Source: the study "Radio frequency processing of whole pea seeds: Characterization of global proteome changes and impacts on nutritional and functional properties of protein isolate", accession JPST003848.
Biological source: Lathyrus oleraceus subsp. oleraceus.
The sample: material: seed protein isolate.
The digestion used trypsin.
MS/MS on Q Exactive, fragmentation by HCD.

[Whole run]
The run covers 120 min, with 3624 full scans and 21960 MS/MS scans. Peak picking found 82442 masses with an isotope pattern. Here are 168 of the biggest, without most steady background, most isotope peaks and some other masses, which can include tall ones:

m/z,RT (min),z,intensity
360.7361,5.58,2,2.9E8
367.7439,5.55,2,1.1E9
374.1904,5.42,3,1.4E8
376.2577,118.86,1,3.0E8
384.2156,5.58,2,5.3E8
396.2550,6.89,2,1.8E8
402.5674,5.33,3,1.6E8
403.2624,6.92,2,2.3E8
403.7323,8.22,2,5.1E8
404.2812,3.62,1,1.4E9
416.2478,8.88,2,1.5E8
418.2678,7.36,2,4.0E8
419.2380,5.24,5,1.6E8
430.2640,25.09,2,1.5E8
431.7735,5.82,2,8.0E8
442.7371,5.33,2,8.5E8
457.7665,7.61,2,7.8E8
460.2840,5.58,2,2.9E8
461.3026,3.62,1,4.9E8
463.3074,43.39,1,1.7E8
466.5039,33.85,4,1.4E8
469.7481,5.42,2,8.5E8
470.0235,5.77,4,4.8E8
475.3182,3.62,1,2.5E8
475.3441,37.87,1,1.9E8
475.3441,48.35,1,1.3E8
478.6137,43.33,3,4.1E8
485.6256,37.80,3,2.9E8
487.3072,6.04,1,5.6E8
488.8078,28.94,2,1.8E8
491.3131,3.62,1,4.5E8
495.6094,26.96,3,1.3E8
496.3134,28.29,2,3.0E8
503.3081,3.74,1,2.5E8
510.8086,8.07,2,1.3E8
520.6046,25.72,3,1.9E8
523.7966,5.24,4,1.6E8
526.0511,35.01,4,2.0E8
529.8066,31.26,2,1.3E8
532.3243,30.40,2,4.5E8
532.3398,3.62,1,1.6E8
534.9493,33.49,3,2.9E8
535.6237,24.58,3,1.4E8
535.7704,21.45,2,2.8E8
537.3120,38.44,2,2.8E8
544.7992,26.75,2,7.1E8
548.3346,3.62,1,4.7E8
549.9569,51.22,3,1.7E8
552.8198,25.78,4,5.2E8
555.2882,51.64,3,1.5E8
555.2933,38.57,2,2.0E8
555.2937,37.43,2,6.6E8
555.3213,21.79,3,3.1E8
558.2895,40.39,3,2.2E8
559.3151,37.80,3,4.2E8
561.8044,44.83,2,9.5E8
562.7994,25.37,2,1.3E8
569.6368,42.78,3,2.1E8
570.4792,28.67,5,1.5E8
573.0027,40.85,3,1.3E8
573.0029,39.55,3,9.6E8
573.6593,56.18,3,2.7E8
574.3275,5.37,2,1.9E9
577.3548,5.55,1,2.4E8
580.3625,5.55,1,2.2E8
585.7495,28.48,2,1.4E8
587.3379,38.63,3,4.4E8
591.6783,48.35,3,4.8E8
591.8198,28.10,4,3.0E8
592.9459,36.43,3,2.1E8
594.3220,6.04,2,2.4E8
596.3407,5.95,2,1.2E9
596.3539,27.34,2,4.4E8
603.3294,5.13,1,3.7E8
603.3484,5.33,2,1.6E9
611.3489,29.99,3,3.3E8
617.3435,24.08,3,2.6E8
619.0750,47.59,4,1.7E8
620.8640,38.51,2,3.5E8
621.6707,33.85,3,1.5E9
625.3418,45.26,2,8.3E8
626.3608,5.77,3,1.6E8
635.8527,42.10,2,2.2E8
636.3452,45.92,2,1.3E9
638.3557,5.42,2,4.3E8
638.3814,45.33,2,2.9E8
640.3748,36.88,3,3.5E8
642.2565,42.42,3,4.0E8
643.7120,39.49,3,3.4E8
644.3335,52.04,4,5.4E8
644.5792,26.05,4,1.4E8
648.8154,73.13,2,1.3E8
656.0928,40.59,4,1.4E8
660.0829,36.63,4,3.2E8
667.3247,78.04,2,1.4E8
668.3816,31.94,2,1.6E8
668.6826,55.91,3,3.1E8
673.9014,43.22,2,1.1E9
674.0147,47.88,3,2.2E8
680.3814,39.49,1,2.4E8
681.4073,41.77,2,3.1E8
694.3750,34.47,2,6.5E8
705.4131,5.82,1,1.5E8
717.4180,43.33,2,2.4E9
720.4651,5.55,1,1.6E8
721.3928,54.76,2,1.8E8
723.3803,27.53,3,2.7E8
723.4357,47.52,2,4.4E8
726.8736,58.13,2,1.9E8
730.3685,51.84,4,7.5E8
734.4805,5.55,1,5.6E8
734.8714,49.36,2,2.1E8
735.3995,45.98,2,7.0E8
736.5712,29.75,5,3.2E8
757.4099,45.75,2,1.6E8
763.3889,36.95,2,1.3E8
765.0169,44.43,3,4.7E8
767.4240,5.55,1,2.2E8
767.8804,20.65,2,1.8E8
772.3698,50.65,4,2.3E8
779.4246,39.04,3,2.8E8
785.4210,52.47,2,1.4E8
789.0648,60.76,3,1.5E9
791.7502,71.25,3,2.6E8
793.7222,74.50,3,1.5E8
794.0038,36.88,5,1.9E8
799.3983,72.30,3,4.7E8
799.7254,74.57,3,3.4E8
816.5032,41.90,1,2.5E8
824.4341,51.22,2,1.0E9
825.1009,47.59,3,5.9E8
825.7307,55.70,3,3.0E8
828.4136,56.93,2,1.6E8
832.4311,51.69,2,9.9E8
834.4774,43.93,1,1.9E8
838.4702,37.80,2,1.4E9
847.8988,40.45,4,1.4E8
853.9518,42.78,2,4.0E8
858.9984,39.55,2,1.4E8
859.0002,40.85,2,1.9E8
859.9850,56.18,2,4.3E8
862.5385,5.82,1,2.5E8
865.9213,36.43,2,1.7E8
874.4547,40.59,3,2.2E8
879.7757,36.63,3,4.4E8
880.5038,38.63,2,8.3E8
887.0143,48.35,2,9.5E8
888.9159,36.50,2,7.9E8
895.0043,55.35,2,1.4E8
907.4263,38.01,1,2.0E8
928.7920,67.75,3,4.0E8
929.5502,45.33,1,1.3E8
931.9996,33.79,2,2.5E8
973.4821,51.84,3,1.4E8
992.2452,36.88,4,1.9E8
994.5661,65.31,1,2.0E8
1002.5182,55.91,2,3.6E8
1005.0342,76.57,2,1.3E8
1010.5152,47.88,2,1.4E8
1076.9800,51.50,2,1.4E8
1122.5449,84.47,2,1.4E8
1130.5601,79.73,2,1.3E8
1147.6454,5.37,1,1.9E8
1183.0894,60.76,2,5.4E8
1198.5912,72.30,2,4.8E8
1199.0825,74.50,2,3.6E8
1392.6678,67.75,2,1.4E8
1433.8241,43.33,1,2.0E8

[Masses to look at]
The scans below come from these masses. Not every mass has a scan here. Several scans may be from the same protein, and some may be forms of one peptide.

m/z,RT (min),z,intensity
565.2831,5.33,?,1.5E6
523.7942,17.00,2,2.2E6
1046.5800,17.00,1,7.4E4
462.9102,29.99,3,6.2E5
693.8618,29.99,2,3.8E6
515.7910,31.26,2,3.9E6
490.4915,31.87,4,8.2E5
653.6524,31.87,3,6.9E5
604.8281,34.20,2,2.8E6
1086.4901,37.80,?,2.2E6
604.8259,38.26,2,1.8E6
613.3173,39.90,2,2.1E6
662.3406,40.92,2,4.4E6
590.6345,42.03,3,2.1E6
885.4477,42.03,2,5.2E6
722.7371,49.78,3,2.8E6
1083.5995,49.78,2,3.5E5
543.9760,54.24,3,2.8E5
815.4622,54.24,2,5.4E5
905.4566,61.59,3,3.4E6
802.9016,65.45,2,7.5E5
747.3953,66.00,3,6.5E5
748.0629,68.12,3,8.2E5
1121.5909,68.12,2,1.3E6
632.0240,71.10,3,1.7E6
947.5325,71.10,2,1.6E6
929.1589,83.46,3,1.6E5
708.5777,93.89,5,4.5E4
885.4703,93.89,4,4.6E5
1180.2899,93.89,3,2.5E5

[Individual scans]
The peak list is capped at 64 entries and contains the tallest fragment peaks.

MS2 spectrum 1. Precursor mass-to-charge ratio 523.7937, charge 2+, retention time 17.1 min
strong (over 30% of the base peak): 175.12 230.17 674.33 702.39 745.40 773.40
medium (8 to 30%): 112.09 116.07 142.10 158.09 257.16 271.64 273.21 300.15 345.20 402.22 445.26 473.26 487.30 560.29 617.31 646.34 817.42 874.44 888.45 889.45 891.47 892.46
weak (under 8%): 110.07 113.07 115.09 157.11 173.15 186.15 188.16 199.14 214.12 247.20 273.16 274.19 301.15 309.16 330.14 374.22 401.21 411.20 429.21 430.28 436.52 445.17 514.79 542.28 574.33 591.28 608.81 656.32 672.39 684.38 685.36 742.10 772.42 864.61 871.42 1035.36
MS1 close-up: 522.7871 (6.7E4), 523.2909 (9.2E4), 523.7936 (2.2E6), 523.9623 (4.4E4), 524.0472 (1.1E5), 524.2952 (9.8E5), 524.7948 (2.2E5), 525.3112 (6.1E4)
Shortlist:
1. (tmt)-DGASGGVVR: 99%
Interpreted peaks: 112.09 (R-NH3 immonium); 157.11 (y1-H2O); 158.09 (y1-NH3); 175.12 (y1); 199.14 (int. VV); 214.12 (int. GGV); 230.17 (cleaved tag); 257.16 (y2-NH3); 274.19 (y2); 301.15 (int. SGGV); 345.20 (b1); 374.22 (a2); 402.22 (b2); 430.28 (y4); 445.26 (a3); 473.26 (b3); 487.30 (y5); 514.79 (prec-H2O(2+)); 542.28 (b4-H2O); 560.29 (b4); 574.33 (y6); 617.31 (b5); 646.34 (a6); 656.32 (b6-H2O); 674.33 (b6); 684.38 (y8-H2O); 685.36 (y8-NH3); 702.39 (y8); 745.40 (a7); 773.40 (b7)

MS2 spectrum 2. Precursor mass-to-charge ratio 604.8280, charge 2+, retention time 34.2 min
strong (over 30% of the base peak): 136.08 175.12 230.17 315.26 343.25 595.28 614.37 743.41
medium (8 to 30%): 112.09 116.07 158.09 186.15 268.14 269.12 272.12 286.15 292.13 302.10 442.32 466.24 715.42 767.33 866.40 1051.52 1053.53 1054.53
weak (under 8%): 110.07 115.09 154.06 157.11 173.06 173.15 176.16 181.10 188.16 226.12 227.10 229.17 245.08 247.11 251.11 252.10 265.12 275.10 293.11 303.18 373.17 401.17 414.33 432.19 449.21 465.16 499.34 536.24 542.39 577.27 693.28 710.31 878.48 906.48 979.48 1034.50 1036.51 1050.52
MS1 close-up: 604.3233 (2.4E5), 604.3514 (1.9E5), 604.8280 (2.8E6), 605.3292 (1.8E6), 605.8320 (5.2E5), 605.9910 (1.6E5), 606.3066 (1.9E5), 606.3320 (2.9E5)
Shortlist:
1. (tmt)-IVGDEYQR: 99%
Interpreted peaks: 112.09 (R-NH3 immonium); 136.08 (Y immonium); 157.11 (y1-H2O); 158.09 (y1-NH3); 173.06 (int. GD); 175.12 (y1); 230.17 (cleaved tag); 245.08 (int. DE); 265.12 (int. EY-CO); 272.12 (int. VGD); 275.10 (int. EY-H2O); 286.15 (y2-NH3); 292.13 (int. YQ); 293.11 (int. EY); 302.10 (int. GDE); 303.18 (y2); 315.26 (a1); 343.25 (b1); 401.17 (int. VGDE); 414.33 (a2); 442.32 (b2); 449.21 (y3-NH3); 465.16 (int. GDEY); 466.24 (y3); 499.34 (b3); 577.27 (y4-H2O); 595.28 (y4); 614.37 (b4); 693.28 (y5-NH3); 710.31 (y5); 715.42 (a5); 743.41 (b5); 767.33 (y6); 866.40 (y7); 878.48 (a6); 906.48 (b6)

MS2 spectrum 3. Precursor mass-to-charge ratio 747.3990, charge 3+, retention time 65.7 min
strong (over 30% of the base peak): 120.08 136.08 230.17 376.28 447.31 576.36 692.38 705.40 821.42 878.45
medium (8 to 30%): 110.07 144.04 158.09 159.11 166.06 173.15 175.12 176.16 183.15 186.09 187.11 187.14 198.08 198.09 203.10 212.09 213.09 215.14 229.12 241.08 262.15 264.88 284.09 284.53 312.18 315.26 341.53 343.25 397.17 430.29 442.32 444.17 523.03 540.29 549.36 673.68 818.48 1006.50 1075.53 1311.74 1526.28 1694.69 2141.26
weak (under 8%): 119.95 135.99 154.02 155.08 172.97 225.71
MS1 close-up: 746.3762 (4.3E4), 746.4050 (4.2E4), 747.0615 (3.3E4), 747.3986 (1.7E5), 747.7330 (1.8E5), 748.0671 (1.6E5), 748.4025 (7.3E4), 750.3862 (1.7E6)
Shortlist:
1. (tmt)-ISFDEGQSVETLEEAK(tmt): 99%
Interpreted peaks: 120.08 (F immonium); 158.09 (int. GQ-CO); 159.11 (int. SV-CO); 186.09 (int. GQ); 187.11 (int. SV); 187.14 (int. TL-CO); 215.14 (int. TL); 229.12 (int. VE); 230.17 (cleaved tag); 315.26 (a1); 343.25 (b1); 376.28 (y1); 430.29 (b2); 447.31 (y2); 549.36 (a3); 576.36 (y3); 692.38 (b4); 705.40 (y4); 818.48 (y5); 821.42 (b5); 878.45 (b6); 1006.50 (b7); 1075.53 (b8-H2O)

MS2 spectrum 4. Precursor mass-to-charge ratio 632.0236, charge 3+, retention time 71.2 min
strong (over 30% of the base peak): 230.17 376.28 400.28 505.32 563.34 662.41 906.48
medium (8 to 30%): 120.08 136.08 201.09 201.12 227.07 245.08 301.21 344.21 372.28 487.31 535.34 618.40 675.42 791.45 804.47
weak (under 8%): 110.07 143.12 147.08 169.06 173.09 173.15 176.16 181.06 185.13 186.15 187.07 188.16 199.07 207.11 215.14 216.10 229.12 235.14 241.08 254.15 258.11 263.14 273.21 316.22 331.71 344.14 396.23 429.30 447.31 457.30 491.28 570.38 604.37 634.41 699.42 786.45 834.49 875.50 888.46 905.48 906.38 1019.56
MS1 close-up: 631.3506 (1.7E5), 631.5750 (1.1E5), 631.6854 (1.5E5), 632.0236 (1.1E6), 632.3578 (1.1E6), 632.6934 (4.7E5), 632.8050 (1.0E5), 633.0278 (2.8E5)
Shortlist:
1. (tmt)-AVYVEDIAEGLEK(tmt): 99%
Interpreted peaks: 136.08 (Y immonium); 169.06 (int. EG-H2O); 173.09 (int. AE-CO); 185.13 (int. IA); 187.07 (int. EG); 201.09 (int. AE); 201.12 (int. VE-CO); 227.07 (int. ED-H2O); 229.12 (int. VE); 230.17 (cleaved tag); 235.14 (int. VY-CO); 245.08 (int. ED); 258.11 (int. AEG); 263.14 (int. VY); 273.21 (a1); 301.21 (b1); 344.14 (int. VED); 372.28 (a2); 376.28 (y1); 400.28 (b2); 487.31 (y2-H2O); 505.32 (y2); 535.34 (a3); 563.34 (b3); 618.40 (y3); 634.41 (a4); 662.41 (b4); 675.42 (y4); 786.45 (y5-H2O); 791.45 (b5); 804.47 (y5); 875.50 (y6); 888.46 (b6-H2O); 906.48 (b6); 1019.56 (b7)

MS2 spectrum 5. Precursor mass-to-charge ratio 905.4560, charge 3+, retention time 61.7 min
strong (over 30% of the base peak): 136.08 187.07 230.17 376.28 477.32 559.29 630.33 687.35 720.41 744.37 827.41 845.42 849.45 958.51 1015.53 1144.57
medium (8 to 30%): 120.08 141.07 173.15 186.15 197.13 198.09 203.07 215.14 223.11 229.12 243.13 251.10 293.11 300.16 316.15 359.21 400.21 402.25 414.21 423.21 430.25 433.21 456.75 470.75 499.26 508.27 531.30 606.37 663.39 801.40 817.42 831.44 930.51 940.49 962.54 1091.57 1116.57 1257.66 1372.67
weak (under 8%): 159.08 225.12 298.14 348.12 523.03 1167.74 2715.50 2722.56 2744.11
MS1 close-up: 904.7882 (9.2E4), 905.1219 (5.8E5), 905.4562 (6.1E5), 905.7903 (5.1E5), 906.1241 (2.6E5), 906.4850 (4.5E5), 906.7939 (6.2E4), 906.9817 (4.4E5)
Shortlist:
1. (tmt)-EAEAGGTLGELDSYEIEGGETK(tmt) via the M+1 peak: 99%
Interpreted peaks: 136.08 (Y immonium); 141.07 (int. GT-H2O); 159.08 (int. GT); 187.07 (int. GE); 197.13 (int. TL-H2O); 203.07 (int. DS); 215.14 (int. TL); 223.11 (int. SY-CO); 225.12 (int. EL-H2O); 229.12 (int. LD); 230.17 (cleaved tag); 243.13 (int. EL); 251.10 (int. SY); 293.11 (int. YE); 298.14 (int. LDS-H2O); 300.16 (int. LGE); 316.15 (int. LDS); 359.21 (b1); 376.28 (y1); 402.25 (a2); 430.25 (b2); 477.32 (y2); 531.30 (a3); 559.29 (b3); 606.37 (y3); 630.33 (b4); 663.39 (y4); 687.35 (b5); 720.41 (y5); 744.37 (b6); 817.42 (a7); 827.41 (b7-H2O); 831.44 (y6-H2O); 845.42 (b7); 849.45 (y6); 930.51 (a8); 940.49 (b8-H2O); 958.51 (b8); 962.54 (y7); 1015.53 (b9); 1091.57 (y8); 1116.57 (a10); 1144.57 (b10); 1257.66 (b11); 1372.67 (b12)

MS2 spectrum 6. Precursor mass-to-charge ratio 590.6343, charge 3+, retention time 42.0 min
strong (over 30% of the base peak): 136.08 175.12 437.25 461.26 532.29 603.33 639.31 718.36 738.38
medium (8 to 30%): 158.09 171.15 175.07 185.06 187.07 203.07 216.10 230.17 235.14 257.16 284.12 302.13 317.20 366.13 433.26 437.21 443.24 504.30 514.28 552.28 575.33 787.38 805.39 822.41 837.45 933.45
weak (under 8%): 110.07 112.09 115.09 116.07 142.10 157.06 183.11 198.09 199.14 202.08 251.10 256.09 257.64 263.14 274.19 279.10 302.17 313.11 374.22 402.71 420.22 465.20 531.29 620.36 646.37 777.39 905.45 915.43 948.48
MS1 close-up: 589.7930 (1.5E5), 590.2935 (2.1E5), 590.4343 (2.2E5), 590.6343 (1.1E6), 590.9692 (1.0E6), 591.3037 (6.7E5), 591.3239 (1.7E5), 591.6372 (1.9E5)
Shortlist:
1. (tmt)-SGSAADSQVVSDYVR: 99%
Interpreted peaks: 112.09 (R-NH3 immonium); 136.08 (Y immonium); 158.09 (y1-NH3); 171.15 (int. VV-CO); 175.07 (int. DS-CO); 175.12 (y1); 185.06 (int. DS-H2O); 187.07 (int. AD); 198.09 (int. SQ-H2O); 199.14 (int. VV); 203.07 (int. DS); 216.10 (int. SQ); 230.17 (cleaved tag); 235.14 (int. YV-CO); 251.10 (int. DY-CO); 257.16 (y2-NH3); 263.14 (int. YV); 274.19 (y2); 279.10 (int. DY); 284.12 (int. VSD-H2O); 302.13 (int. VSD); 317.20 (b1); 366.13 (int. SDY); 374.22 (b2); 420.22 (y3-NH3); 433.26 (a3); 437.25 (y3); 443.24 (b3-H2O); 461.26 (b3); 465.20 (int. VSDY); 504.30 (a4); 514.28 (b4-H2O); 532.29 (b4); 552.28 (y4); 575.33 (a5); 603.33 (b5); 639.31 (y5); 718.36 (b6); 738.38 (y6); 777.39 (a7); 787.38 (b7-H2O); 805.39 (b7); 837.45 (y7); 905.45 (a8); 915.43 (b8-H2O); 933.45 (b8); 948.48 (y8-NH3)

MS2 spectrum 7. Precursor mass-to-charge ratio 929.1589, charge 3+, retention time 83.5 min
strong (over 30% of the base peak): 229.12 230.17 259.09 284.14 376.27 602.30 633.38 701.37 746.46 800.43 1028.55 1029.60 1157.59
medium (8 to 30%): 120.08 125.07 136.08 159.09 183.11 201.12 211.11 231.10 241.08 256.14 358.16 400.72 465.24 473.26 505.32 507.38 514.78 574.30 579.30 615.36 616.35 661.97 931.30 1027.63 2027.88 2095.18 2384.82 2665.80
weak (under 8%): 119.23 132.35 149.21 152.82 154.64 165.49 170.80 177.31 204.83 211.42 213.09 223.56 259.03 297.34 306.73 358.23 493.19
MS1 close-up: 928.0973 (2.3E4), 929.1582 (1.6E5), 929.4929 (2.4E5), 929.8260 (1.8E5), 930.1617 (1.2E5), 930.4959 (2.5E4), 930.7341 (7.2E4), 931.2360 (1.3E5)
Shortlist:
1. (tmt)-QDEVVEVEVEEELPWIQEK(tmt): 99%
Interpreted peaks: 159.09 (W immonium); 201.12 (int. EV-CO); 211.11 (int. EV-H2O); 229.12 (int. EV); 230.17 (cleaved tag); 231.10 (int. EE-CO); 241.08 (int. EE-H2O); 256.14 (int. PW-CO); 259.09 (int. EE); 284.14 (int. PW); 358.16 (int. EVE); 358.23 (b1); 376.27 (y1); 473.26 (b2); 505.32 (y2); 574.30 (a3); 602.30 (b3); 615.36 (y3-H2O); 616.35 (y3-NH3); 633.38 (y3); 701.37 (b4); 746.46 (y4); 800.43 (b5); 1028.55 (b7); 1029.60 (y6); 1157.59 (b8)

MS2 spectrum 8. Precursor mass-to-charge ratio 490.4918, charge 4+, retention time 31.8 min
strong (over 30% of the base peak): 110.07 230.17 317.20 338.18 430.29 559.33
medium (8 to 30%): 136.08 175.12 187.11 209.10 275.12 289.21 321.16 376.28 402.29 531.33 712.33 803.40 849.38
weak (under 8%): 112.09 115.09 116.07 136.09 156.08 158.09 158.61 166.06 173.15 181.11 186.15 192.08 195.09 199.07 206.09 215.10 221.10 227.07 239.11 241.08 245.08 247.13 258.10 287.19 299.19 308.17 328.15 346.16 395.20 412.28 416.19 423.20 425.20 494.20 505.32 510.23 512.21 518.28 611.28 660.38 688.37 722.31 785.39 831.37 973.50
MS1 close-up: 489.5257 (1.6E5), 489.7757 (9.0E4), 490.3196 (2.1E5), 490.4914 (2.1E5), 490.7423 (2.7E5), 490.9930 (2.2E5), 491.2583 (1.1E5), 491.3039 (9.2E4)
Shortlist:
1. (tmt)-SLEEDVAHHTTGDYR: 99%
Interpreted peaks: 110.07 (H immonium); 112.09 (R-NH3 immonium); 136.08 (Y immonium); 158.09 (y1-NH3); 175.12 (y1); 181.11 (int. AH-CO); 187.11 (int. DV-CO); 209.10 (int. AH); 215.10 (int. DV); 221.10 (int. HT-H2O); 227.07 (int. ED-H2O); 230.17 (cleaved tag); 239.11 (int. HT); 245.08 (int. ED); 247.13 (int. HH-CO); 275.12 (int. HH); 289.21 (a1); 308.17 (int. VAH); 317.20 (b1); 321.16 (y2-NH3); 338.18 (y2); 346.16 (int. AHH); 402.29 (a2); 412.28 (b2-H2O); 416.19 (y7-H2O(2+)); 423.20 (int. DVAH); 425.20 (y7(2+)); 430.29 (b2); 510.23 (y4); 531.33 (a3); 559.33 (b3); 611.28 (y5); 660.38 (a4); 688.37 (b4); 712.33 (y6); 785.39 (b5-H2O); 803.40 (b5); 831.37 (y7-H2O); 849.38 (y7); 973.50 (b7)

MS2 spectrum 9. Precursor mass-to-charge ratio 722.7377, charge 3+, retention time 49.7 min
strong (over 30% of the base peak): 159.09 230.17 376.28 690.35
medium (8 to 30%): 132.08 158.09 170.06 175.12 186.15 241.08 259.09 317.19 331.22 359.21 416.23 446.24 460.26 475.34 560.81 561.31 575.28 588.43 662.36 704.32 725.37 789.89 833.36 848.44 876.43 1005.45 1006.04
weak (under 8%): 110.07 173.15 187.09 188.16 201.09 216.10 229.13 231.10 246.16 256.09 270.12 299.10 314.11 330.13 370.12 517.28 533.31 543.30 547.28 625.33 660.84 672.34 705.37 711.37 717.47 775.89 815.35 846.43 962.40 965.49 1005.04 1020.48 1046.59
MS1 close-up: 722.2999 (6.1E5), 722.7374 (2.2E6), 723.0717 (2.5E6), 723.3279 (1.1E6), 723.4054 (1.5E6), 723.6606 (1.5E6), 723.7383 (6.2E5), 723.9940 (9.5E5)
Shortlist:
1. (tmt)-EGMTK(tmt)DEAEELVK(tmt): 99%
Interpreted peaks: 230.17 (cleaved tag); 330.13 (int. EAE); 331.22 (a1); 359.21 (b1); 376.28 (y1); 416.23 (b2); 475.34 (y2); 547.28 (b3); 560.81 (b6(2+)); 588.43 (y3); 625.33 (b7(2+)); 660.84 (b8(2+)); 717.47 (y4); 725.37 (b9(2+)); 789.89 (b10(2+)); 846.43 (b11(2+)); 1046.59 (y7)

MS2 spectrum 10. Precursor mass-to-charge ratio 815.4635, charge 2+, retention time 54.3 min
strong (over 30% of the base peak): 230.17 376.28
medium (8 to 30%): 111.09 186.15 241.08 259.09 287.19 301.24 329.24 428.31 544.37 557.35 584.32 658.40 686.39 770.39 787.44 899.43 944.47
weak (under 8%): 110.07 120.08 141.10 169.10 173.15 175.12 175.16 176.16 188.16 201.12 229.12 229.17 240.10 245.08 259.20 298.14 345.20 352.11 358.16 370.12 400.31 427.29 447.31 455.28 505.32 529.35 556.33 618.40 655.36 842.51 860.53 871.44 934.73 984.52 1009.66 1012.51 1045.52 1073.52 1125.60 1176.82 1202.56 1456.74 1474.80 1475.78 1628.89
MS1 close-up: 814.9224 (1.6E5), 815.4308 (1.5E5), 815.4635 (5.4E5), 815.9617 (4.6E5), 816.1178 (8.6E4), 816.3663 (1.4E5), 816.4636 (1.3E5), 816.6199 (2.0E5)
Shortlist:
1. (tmt)-GPAEADELLEK(tmt): 98%
Interpreted peaks: 230.17 (cleaved tag); 259.20 (a1); 287.19 (b1); 298.14 (int. PAE); 358.16 (int. DEL); 376.28 (y1); 427.29 (a3); 455.28 (b3); 505.32 (y2); 556.33 (a4); 584.32 (b4); 618.40 (y3); 655.36 (b5); 770.39 (b6); 842.51 (y5-H2O); 860.53 (y5); 899.43 (b7); 984.52 (a8); 1012.51 (b8); 1125.60 (b9)

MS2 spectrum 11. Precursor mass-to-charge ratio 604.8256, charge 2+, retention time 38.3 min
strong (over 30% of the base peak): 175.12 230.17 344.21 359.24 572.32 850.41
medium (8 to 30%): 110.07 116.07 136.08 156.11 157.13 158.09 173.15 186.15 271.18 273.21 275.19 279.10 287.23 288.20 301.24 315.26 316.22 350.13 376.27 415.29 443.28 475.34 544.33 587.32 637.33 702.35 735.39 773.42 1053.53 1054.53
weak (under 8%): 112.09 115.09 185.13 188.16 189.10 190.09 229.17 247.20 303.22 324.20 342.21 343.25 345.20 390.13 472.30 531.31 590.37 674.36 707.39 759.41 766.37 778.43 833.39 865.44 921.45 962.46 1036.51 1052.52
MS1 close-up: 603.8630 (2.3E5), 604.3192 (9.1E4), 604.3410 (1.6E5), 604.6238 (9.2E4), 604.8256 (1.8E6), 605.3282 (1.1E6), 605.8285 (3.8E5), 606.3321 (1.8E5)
Shortlist:
1. (tmt)-NVEYDALR: 99%
Interpreted peaks: 112.09 (R-NH3 immonium); 136.08 (Y immonium); 157.13 (int. AL-CO); 158.09 (y1-NH3); 175.12 (y1); 185.13 (int. AL); 230.17 (cleaved tag); 271.18 (y2-NH3); 279.10 (int. YD); 288.20 (y2); 316.22 (a1); 342.21 (y3-NH3); 344.21 (b1); 350.13 (int. YDA); 359.24 (y3); 415.29 (a2); 443.28 (b2); 544.33 (a3); 572.32 (b3); 637.33 (y5); 707.39 (a4); 735.39 (b4); 766.37 (y6); 833.39 (b5-NH3); 850.41 (b5); 865.44 (y7); 921.45 (b6)

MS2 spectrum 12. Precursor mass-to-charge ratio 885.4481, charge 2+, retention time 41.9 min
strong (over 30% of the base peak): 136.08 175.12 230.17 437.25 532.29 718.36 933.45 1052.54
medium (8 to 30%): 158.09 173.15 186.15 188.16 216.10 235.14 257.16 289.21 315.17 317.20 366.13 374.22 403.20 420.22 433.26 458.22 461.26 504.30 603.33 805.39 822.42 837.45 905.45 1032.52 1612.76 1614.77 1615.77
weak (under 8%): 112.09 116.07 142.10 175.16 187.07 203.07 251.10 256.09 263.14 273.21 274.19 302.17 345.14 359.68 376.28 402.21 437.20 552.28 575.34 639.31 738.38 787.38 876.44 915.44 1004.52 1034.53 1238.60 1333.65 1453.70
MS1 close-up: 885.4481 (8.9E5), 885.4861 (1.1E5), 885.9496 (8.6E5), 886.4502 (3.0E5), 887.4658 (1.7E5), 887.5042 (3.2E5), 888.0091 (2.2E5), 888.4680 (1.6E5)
The same neutral mass as scan 6, at another charge and at about the same time. Recurring here: that scan's b8, y1, y2, y3, y4, y5, y6 and y7.
Shortlist:
1. (tmt)-SGSAADSQVVSDYVR: 99%
Interpreted peaks: 112.09 (R-NH3 immonium); 136.08 (Y immonium); 158.09 (y1-NH3); 175.12 (y1); 187.07 (int. AD); 203.07 (int. DS); 216.10 (int. SQ); 230.17 (cleaved tag); 235.14 (int. YV-CO); 257.16 (y2-NH3); 263.14 (int. YV); 274.19 (y2); 289.21 (a1); 315.17 (int. SQV); 317.20 (b1); 345.14 (int. SAAD); 366.13 (int. SDY); 374.22 (b2); 420.22 (y3-NH3); 433.26 (a3); 437.25 (y3); 461.26 (b3); 504.30 (a4); 532.29 (b4); 552.28 (y4); 575.34 (a5); 603.33 (b5); 639.31 (y5); 718.36 (b6); 738.38 (y6); 787.38 (b7-H2O); 805.39 (b7); 837.45 (y7); 876.44 (prec-H2O(2+)); 905.45 (a8); 915.44 (b8-H2O); 933.45 (b8); 1004.52 (a9); 1032.52 (b9); 1034.53 (y9-H2O); 1052.54 (y9); 1238.60 (y11); 1333.65 (b12); 1453.70 (y14)

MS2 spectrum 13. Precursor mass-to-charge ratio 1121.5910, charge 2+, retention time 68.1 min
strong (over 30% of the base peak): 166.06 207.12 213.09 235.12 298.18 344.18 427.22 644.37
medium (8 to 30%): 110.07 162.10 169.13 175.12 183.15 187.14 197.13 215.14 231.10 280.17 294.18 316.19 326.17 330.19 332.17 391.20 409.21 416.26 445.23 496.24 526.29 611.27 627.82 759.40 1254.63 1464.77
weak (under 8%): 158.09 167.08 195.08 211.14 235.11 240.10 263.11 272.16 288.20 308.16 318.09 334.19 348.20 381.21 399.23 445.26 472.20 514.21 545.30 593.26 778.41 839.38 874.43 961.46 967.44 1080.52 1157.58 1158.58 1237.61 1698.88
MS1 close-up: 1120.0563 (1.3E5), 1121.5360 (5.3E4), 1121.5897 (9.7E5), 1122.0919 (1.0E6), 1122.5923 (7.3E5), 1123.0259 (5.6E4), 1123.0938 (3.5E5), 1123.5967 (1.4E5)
Shortlist:
1. (ac)-STLTVPHPLPPVSDDVEQLR: 99%
Interpreted peaks: 110.07 (H immonium); 158.09 (y1-NH3); 169.13 (int. VP-CO); 175.12 (y1); 183.15 (int. PL-CO); 187.14 (int. TL-CO); 197.13 (int. VP); 207.12 (int. PH-CO); 211.14 (int. PL); 213.09 (b2-H2O); 215.14 (int. TL); 231.10 (b2); 235.12 (int. PH); 280.17 (int. TVP-H2O); 288.20 (y2); 294.18 (int. PPV); 298.18 (int. TVP); 316.19 (a3); 318.09 (int. SDD); 326.17 (b3-H2O); 332.17 (int. PHP); 334.19 (int. VPH); 344.18 (b3); 348.20 (int. HPL); 381.21 (int. PPVS); 416.26 (y3); 427.22 (b4-H2O); 445.23 (b4); 445.26 (int. PHPL); 472.20 (int. DVEQ); 496.24 (int. PPVSD); 514.21 (int. PVSDD); 526.29 (b5-H2O); 545.30 (y4); 611.27 (int. PPVSDD); 627.82 (y11(2+)); 644.37 (y5); 759.40 (y6); 778.41 (b7); 874.43 (y7); 961.46 (y8); 1157.58 (y10); 1158.58 (y10+i); 1237.61 (y11-NH3); 1254.63 (y11); 1464.77 (y13); 1698.88 (y15)

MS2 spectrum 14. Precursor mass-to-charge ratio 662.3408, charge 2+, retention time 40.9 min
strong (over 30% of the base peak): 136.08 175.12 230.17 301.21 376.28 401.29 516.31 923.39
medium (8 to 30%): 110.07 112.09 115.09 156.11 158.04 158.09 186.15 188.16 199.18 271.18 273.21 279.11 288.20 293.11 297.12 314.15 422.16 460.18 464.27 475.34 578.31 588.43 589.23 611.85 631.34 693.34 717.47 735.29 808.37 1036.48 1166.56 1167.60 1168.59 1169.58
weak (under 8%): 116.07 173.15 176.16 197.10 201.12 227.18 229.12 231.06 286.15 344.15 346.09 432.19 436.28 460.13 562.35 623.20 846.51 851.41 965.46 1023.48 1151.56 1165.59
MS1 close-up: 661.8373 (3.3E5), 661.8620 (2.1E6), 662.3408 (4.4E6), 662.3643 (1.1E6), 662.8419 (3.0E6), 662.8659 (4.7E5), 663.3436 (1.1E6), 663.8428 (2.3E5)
Shortlist:
1. (tmt)-AYNDDDLIR: 99%
Interpreted peaks: 112.09 (R-NH3 immonium); 136.08 (Y immonium); 158.09 (y1-NH3); 175.12 (y1); 199.18 (int. LI-CO); 201.12 (int. DL-CO); 227.18 (int. LI); 229.12 (int. DL); 230.17 (cleaved tag); 231.06 (int. DD); 271.18 (y2-NH3); 273.21 (a1); 288.20 (y2); 301.21 (b1); 344.15 (int. DDL); 346.09 (int. DDD); 401.29 (y3); 436.28 (a2); 460.13 (int. NDDD); 464.27 (b2); 516.31 (y4); 578.31 (b3); 631.34 (y5); 693.34 (b4); 808.37 (b5); 923.39 (b6); 1023.48 (y8); 1036.48 (b7)

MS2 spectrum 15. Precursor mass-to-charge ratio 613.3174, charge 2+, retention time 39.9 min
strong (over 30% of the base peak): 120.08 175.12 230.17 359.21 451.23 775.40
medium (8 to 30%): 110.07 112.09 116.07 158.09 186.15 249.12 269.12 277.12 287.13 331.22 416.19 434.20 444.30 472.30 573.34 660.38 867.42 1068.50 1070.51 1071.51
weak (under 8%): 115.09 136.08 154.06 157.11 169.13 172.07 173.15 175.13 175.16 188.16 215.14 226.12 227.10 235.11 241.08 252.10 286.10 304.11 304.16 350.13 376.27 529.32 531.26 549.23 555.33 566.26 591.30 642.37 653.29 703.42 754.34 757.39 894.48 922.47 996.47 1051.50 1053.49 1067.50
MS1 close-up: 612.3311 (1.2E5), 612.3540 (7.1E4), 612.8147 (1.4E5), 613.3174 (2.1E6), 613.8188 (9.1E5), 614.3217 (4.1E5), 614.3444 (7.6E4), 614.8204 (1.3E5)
Shortlist:
1. (tmt)-ELTSDFER: 99%
Interpreted peaks: 112.09 (R-NH3 immonium); 120.08 (F immonium); 157.11 (y1-H2O); 158.09 (y1-NH3); 175.12 (y1); 215.14 (int. LT); 230.17 (cleaved tag); 249.12 (int. FE-CO); 277.12 (int. FE); 286.10 (int. TSD-H2O); 287.13 (y2-NH3); 304.11 (int. TSD); 304.16 (y2); 331.22 (a1); 350.13 (int. SDF); 359.21 (b1); 434.20 (y3-NH3); 444.30 (a2); 451.23 (y3); 472.30 (b2); 549.23 (y4-NH3); 555.33 (b3-H2O); 566.26 (y4); 573.34 (b3); 642.37 (b4-H2O); 653.29 (y5); 660.38 (b4); 754.34 (y6); 757.39 (b5-H2O); 775.40 (b5); 867.42 (y7); 894.48 (a6); 922.47 (b6)

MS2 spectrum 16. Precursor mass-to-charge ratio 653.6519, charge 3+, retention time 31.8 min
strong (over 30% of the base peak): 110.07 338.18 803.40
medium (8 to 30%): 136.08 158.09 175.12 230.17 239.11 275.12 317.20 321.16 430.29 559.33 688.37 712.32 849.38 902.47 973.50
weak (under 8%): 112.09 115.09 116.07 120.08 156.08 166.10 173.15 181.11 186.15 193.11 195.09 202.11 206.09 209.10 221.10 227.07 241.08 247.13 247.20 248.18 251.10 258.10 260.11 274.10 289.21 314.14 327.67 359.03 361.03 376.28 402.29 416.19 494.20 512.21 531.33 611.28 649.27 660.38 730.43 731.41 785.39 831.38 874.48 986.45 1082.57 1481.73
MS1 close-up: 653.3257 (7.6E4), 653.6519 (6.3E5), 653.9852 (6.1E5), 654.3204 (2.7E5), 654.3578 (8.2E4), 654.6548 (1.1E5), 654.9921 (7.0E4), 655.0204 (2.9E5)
Same neutral mass as scan 8, in a different charge state and at about the same time. The peaks in common include scan 8's b4, b5, b7, y1, y2, y5, y6 and y7.
Shortlist:
1. (tmt)-SLEEDVAHHTTGDYR: 99%
Interpreted peaks: 110.07 (H immonium); 112.09 (R-NH3 immonium); 136.08 (Y immonium); 158.09 (y1-NH3); 175.12 (y1); 181.11 (int. AH-CO); 209.10 (int. AH); 221.10 (int. HT-H2O); 230.17 (cleaved tag); 239.11 (int. HT); 247.13 (int. HH-CO); 274.10 (int. TGD); 275.12 (int. HH); 289.21 (a1); 317.20 (b1); 321.16 (y2-NH3); 338.18 (y2); 402.29 (a2); 416.19 (y7-H2O(2+)); 430.29 (b2); 531.33 (a3); 559.33 (b3); 611.28 (y5); 660.38 (a4); 688.37 (b4); 712.32 (y6); 785.39 (b5-H2O); 803.40 (b5); 831.38 (y7-H2O); 849.38 (y7); 874.48 (a6); 902.47 (b6); 973.50 (b7); 986.45 (y8)

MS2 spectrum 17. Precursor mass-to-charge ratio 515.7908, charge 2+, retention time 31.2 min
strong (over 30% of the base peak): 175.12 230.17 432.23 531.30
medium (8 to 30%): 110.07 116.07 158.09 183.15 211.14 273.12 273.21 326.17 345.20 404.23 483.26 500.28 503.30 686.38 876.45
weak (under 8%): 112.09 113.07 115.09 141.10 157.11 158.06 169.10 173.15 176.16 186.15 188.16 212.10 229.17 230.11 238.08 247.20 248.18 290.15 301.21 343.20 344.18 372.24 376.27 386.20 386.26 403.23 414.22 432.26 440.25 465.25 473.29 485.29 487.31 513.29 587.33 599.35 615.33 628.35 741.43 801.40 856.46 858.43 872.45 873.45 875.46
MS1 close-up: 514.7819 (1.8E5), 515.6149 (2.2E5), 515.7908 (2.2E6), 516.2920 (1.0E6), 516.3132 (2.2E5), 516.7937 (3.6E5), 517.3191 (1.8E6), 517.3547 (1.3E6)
Shortlist:
1. (tmt)-DSVPLDR: 99%
Interpreted peaks: 112.09 (R-NH3 immonium); 157.11 (y1-H2O); 158.09 (y1-NH3); 175.12 (y1); 183.15 (int. PL-CO); 211.14 (int. PL); 230.17 (cleaved tag); 273.12 (y2-NH3); 290.15 (y2); 326.17 (int. PLD); 345.20 (b1); 386.20 (y3-NH3); 403.23 (y3); 404.23 (a2); 414.22 (b2-H2O); 432.23 (b2); 483.26 (y4-NH3); 500.28 (y4); 503.30 (a3); 513.29 (b3-H2O); 531.30 (b3); 599.35 (y5); 628.35 (b4); 686.38 (y6); 741.43 (b5); 856.46 (b6)

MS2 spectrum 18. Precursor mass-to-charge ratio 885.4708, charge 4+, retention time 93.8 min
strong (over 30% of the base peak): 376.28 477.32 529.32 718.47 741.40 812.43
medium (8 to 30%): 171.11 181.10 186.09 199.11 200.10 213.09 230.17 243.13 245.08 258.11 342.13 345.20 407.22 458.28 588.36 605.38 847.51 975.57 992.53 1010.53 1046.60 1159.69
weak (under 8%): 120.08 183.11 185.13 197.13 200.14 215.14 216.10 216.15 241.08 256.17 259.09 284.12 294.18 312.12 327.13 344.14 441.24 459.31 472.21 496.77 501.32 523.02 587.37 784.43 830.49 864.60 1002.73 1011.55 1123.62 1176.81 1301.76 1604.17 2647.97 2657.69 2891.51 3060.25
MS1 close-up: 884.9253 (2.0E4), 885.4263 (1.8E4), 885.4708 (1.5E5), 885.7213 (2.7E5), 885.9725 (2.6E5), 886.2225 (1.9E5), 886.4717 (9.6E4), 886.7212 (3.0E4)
Shortlist:
1. (tmt)-DIAPDAPTLEETNANLDEVAALAQELQTK(tmt): 99%
Interpreted peaks: 171.11 (int. VA); 181.10 (int. PT-H2O); 185.13 (int. IA); 186.09 (int. NA); 197.13 (int. TL-H2O); 199.11 (int. PT); 200.10 (int. AQ); 213.09 (int. PD); 215.14 (int. TL); 216.10 (int. TN); 230.17 (cleaved tag); 241.08 (int. EE-H2O); 243.13 (int. LE); 245.08 (int. DE); 256.17 (int. AAL); 258.11 (int. QE); 259.09 (int. EE); 284.12 (int. APD); 344.14 (int. DEV); 345.20 (b1); 376.28 (y1); 441.24 (int. PTLE); 458.28 (b2); 459.31 (y2-H2O); 472.21 (int. NLDE); 477.32 (y2); 501.32 (a3); 529.32 (b3); 587.37 (y3-H2O); 588.36 (y3-NH3); 605.38 (y3); 718.47 (y4); 741.40 (b5); 784.43 (a6); 812.43 (b6); 830.49 (y5-NH3); 847.51 (y5); 975.57 (y6); 992.53 (b8-H2O); 1010.53 (b8); 1046.60 (y7); 1123.62 (b9); 1159.69 (y8); 1301.76 (y10)

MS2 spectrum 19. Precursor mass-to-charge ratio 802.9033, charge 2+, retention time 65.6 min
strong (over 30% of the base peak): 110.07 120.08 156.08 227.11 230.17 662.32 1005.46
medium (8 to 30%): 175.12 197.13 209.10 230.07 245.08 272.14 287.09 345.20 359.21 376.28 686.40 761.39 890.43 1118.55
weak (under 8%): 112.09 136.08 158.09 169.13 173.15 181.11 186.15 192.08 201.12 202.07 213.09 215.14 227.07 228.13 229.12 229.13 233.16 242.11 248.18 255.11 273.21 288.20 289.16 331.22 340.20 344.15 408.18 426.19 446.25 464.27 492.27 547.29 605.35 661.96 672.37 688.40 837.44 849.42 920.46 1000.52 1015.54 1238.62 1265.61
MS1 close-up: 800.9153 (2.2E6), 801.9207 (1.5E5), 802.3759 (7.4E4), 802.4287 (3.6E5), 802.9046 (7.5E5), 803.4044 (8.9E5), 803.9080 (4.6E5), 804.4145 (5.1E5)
Shortlist:
1. (tmt)-ESTDVEDLFIAH: 99%
Interpreted peaks: 110.07 (H immonium); 120.08 (F immonium); 156.08 (y1); 201.12 (int. VE-CO); 209.10 (y2-H2O); 227.07 (int. ED-H2O); 227.11 (y2); 229.12 (int. VE); 230.17 (cleaved tag); 245.08 (int. ED); 331.22 (a1); 340.20 (y3); 344.15 (int. DVE); 359.21 (b1); 446.25 (b2); 547.29 (b3); 662.32 (b4); 761.39 (b5); 890.43 (b6); 1005.46 (b7); 1118.55 (b8); 1265.61 (b9)

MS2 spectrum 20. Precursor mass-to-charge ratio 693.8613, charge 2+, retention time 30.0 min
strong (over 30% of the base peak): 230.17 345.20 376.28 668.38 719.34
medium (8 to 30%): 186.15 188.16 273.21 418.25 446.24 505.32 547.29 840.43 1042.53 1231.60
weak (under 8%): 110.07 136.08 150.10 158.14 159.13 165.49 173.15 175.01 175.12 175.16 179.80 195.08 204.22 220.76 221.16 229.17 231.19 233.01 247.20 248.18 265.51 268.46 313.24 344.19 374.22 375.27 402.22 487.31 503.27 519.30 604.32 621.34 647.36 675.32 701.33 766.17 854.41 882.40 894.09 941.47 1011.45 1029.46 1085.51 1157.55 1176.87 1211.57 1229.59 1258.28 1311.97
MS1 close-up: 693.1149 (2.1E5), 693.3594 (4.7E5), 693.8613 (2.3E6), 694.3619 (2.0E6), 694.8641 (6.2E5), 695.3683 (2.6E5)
Shortlist:
1. (tmt)-DTTGDYEK(tmt): 99%
Interpreted peaks: 136.08 (Y immonium); 230.17 (cleaved tag); 345.20 (b1); 376.28 (y1); 418.25 (a2); 446.24 (b2); 487.31 (y2-H2O); 505.32 (y2); 519.30 (a3); 547.29 (b3); 604.32 (b4); 668.38 (y3); 701.33 (b5-H2O); 719.34 (b5); 840.43 (y5); 854.41 (a6); 882.40 (b6); 941.47 (y6); 1011.45 (b7); 1042.53 (y7)

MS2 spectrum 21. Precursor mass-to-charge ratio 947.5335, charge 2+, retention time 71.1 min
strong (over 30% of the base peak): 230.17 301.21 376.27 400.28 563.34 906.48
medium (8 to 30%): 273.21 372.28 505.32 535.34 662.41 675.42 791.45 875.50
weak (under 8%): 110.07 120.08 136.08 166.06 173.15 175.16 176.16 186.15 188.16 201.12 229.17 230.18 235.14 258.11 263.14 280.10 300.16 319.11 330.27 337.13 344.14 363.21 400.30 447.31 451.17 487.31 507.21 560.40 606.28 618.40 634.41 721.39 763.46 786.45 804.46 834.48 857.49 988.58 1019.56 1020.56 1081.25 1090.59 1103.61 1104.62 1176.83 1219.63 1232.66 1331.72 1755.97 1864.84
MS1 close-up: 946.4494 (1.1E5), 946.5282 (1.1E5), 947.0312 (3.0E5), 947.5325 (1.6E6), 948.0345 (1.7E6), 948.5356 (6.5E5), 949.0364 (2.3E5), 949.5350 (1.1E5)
The same neutral mass as scan 4, in a different charge state and at about the same time. Recurring here: scan 4's b6, b7, y1, y2, y3, y4, y5 and y6.
Shortlist:
1. (tmt)-AVYVEDIAEGLEK(tmt): 99%
Interpreted peaks: 136.08 (Y immonium); 230.17 (cleaved tag); 235.14 (int. VY-CO); 258.11 (int. AEG); 263.14 (int. VY); 273.21 (a1); 300.16 (int. DIA); 301.21 (b1); 344.14 (int. VED); 372.28 (a2); 376.27 (y1); 400.28 (b2); 487.31 (y2-H2O); 505.32 (y2); 507.21 (int. YVED); 535.34 (a3); 563.34 (b3); 618.40 (y3); 634.41 (a4); 662.41 (b4); 675.42 (y4); 763.46 (a5); 786.45 (y5-H2O); 791.45 (b5); 804.46 (y5); 857.49 (y6-H2O); 875.50 (y6); 906.48 (b6); 988.58 (y7); 1019.56 (b7); 1020.56 (b7+i); 1090.59 (b8); 1103.61 (y8); 1104.62 (y8+i); 1219.63 (b9); 1232.66 (y9); 1331.72 (y10)

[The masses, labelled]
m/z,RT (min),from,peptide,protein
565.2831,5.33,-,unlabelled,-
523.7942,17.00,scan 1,(tmt)-DGASGGVVR,Proteasome subunit beta (A0A9D4WIJ8)
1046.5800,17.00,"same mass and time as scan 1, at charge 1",(tmt)-DGASGGVVR,Proteasome subunit beta (A0A9D4WIJ8)
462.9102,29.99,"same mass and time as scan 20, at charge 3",(tmt)-DTTGDYEK(tmt),Annexin (A0A9D4YC37)
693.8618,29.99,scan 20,(tmt)-DTTGDYEK(tmt),Annexin (A0A9D4YC37)
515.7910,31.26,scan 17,(tmt)-DSVPLDR,Annexin (A0A9D4YC37)
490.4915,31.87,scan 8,(tmt)-SLEEDVAHHTTGDYR,Annexin (A0A9D4YC37)
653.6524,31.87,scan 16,(tmt)-SLEEDVAHHTTGDYR,Annexin (A0A9D4YC37)
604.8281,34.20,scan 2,(tmt)-IVGDEYQR,Annexin (A0A9D4YC37)
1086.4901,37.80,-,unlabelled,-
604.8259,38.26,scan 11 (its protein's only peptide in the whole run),(tmt)-NVEYDALR,"ATP synthase subunit gamma, mitochondrial (A0A9D4X9X4) (rests on one peptide)"
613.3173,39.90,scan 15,(tmt)-ELTSDFER,Annexin (A0A9D4YC37)
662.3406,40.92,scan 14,(tmt)-AYNDDDLIR,Annexin (A0A9D4YC37)
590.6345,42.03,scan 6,(tmt)-SGSAADSQVVSDYVR,Proteasome subunit beta (A0A9D4WIJ8)
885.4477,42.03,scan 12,(tmt)-SGSAADSQVVSDYVR,Proteasome subunit beta (A0A9D4WIJ8)
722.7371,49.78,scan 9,(tmt)-EGMTK(tmt)DEAEELVK(tmt),Proteasome subunit beta (A0A9D4WIJ8)
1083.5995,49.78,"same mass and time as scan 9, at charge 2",(tmt)-EGMTK(tmt)DEAEELVK(tmt),Proteasome subunit beta (A0A9D4WIJ8)
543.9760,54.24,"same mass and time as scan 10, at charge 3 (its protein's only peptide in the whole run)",(tmt)-GPAEADELLEK(tmt),Glucose-6-phosphate 1-dehydrogenase (A0A9D5BGY4) (rests on one peptide)
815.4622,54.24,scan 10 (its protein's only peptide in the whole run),(tmt)-GPAEADELLEK(tmt),Glucose-6-phosphate 1-dehydrogenase (A0A9D5BGY4) (rests on one peptide)
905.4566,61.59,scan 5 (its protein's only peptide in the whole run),(tmt)-EAEAGGTLGELDSYEIEGGETK(tmt) via the M+1 peak,"ATP synthase subunit gamma, mitochondrial (A0A9D4X9X4) (rests on one peptide)"
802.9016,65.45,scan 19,(tmt)-ESTDVEDLFIAH,Xylose isomerase (A0A9D4XA28)
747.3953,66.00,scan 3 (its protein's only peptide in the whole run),(tmt)-ISFDEGQSVETLEEAK(tmt),CREG-like beta-barrel domain-containing protein (A0A9D4VZI7) (rests on one peptide)
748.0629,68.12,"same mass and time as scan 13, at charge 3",(ac)-STLTVPHPLPPVSDDVEQLR,Annexin (A0A9D4YC37)
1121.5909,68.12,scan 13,(ac)-STLTVPHPLPPVSDDVEQLR,Annexin (A0A9D4YC37)
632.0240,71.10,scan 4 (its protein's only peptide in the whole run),(tmt)-AVYVEDIAEGLEK(tmt),Enoyl reductase (ER) domain-containing protein (A0A9D4XLA9) (rests on one peptide)
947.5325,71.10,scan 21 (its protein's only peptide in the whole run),(tmt)-AVYVEDIAEGLEK(tmt),Enoyl reductase (ER) domain-containing protein (A0A9D4XLA9) (rests on one peptide)
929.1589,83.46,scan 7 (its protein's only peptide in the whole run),(tmt)-QDEVVEVEVEEELPWIQEK(tmt),Armadillo-like repeats domain-containing protein (A0A9D4W7Y8) (rests on one peptide)
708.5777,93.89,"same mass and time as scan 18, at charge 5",(tmt)-DIAPDAPTLEETNANLDEVAALAQELQTK(tmt),Xylose isomerase (A0A9D4XA28)
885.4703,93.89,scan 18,(tmt)-DIAPDAPTLEETNANLDEVAALAQELQTK(tmt),Xylose isomerase (A0A9D4XA28)
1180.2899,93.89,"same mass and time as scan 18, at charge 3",(tmt)-DIAPDAPTLEETNANLDEVAALAQELQTK(tmt),Xylose isomerase (A0A9D4XA28)

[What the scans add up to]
- Scans 1, 6, 9 and 12: 3 peptides of Proteasome subunit beta (KIW84_050865, A0A9D4WIJ8). These scans cover residues 59-73, 158-170 and 180-188 of its 232 residues.
- Scans 2, 8, 13, 14, 15, 16, 17 and 20: 7 peptides of Annexin (KIW84_022274, A0A9D4YC37). These scans cover residues 2-21, 68-75, 132-146, 183-191, 278-285, 287-293 and 298-305 of its 316 residues.
- Scans 5 and 11: 2 peptides of ATP synthase subunit gamma, mitochondrial (KIW84_040333, A0A9D4X9X4). These scans cover residues 193-200 and 228-249 of its 326 residues.
- Scans 18 and 19: 2 peptides of Xylose isomerase (KIW84_040385, A0A9D4XA28). These scans cover residues 147-175 and 388-399 of its 479 residues.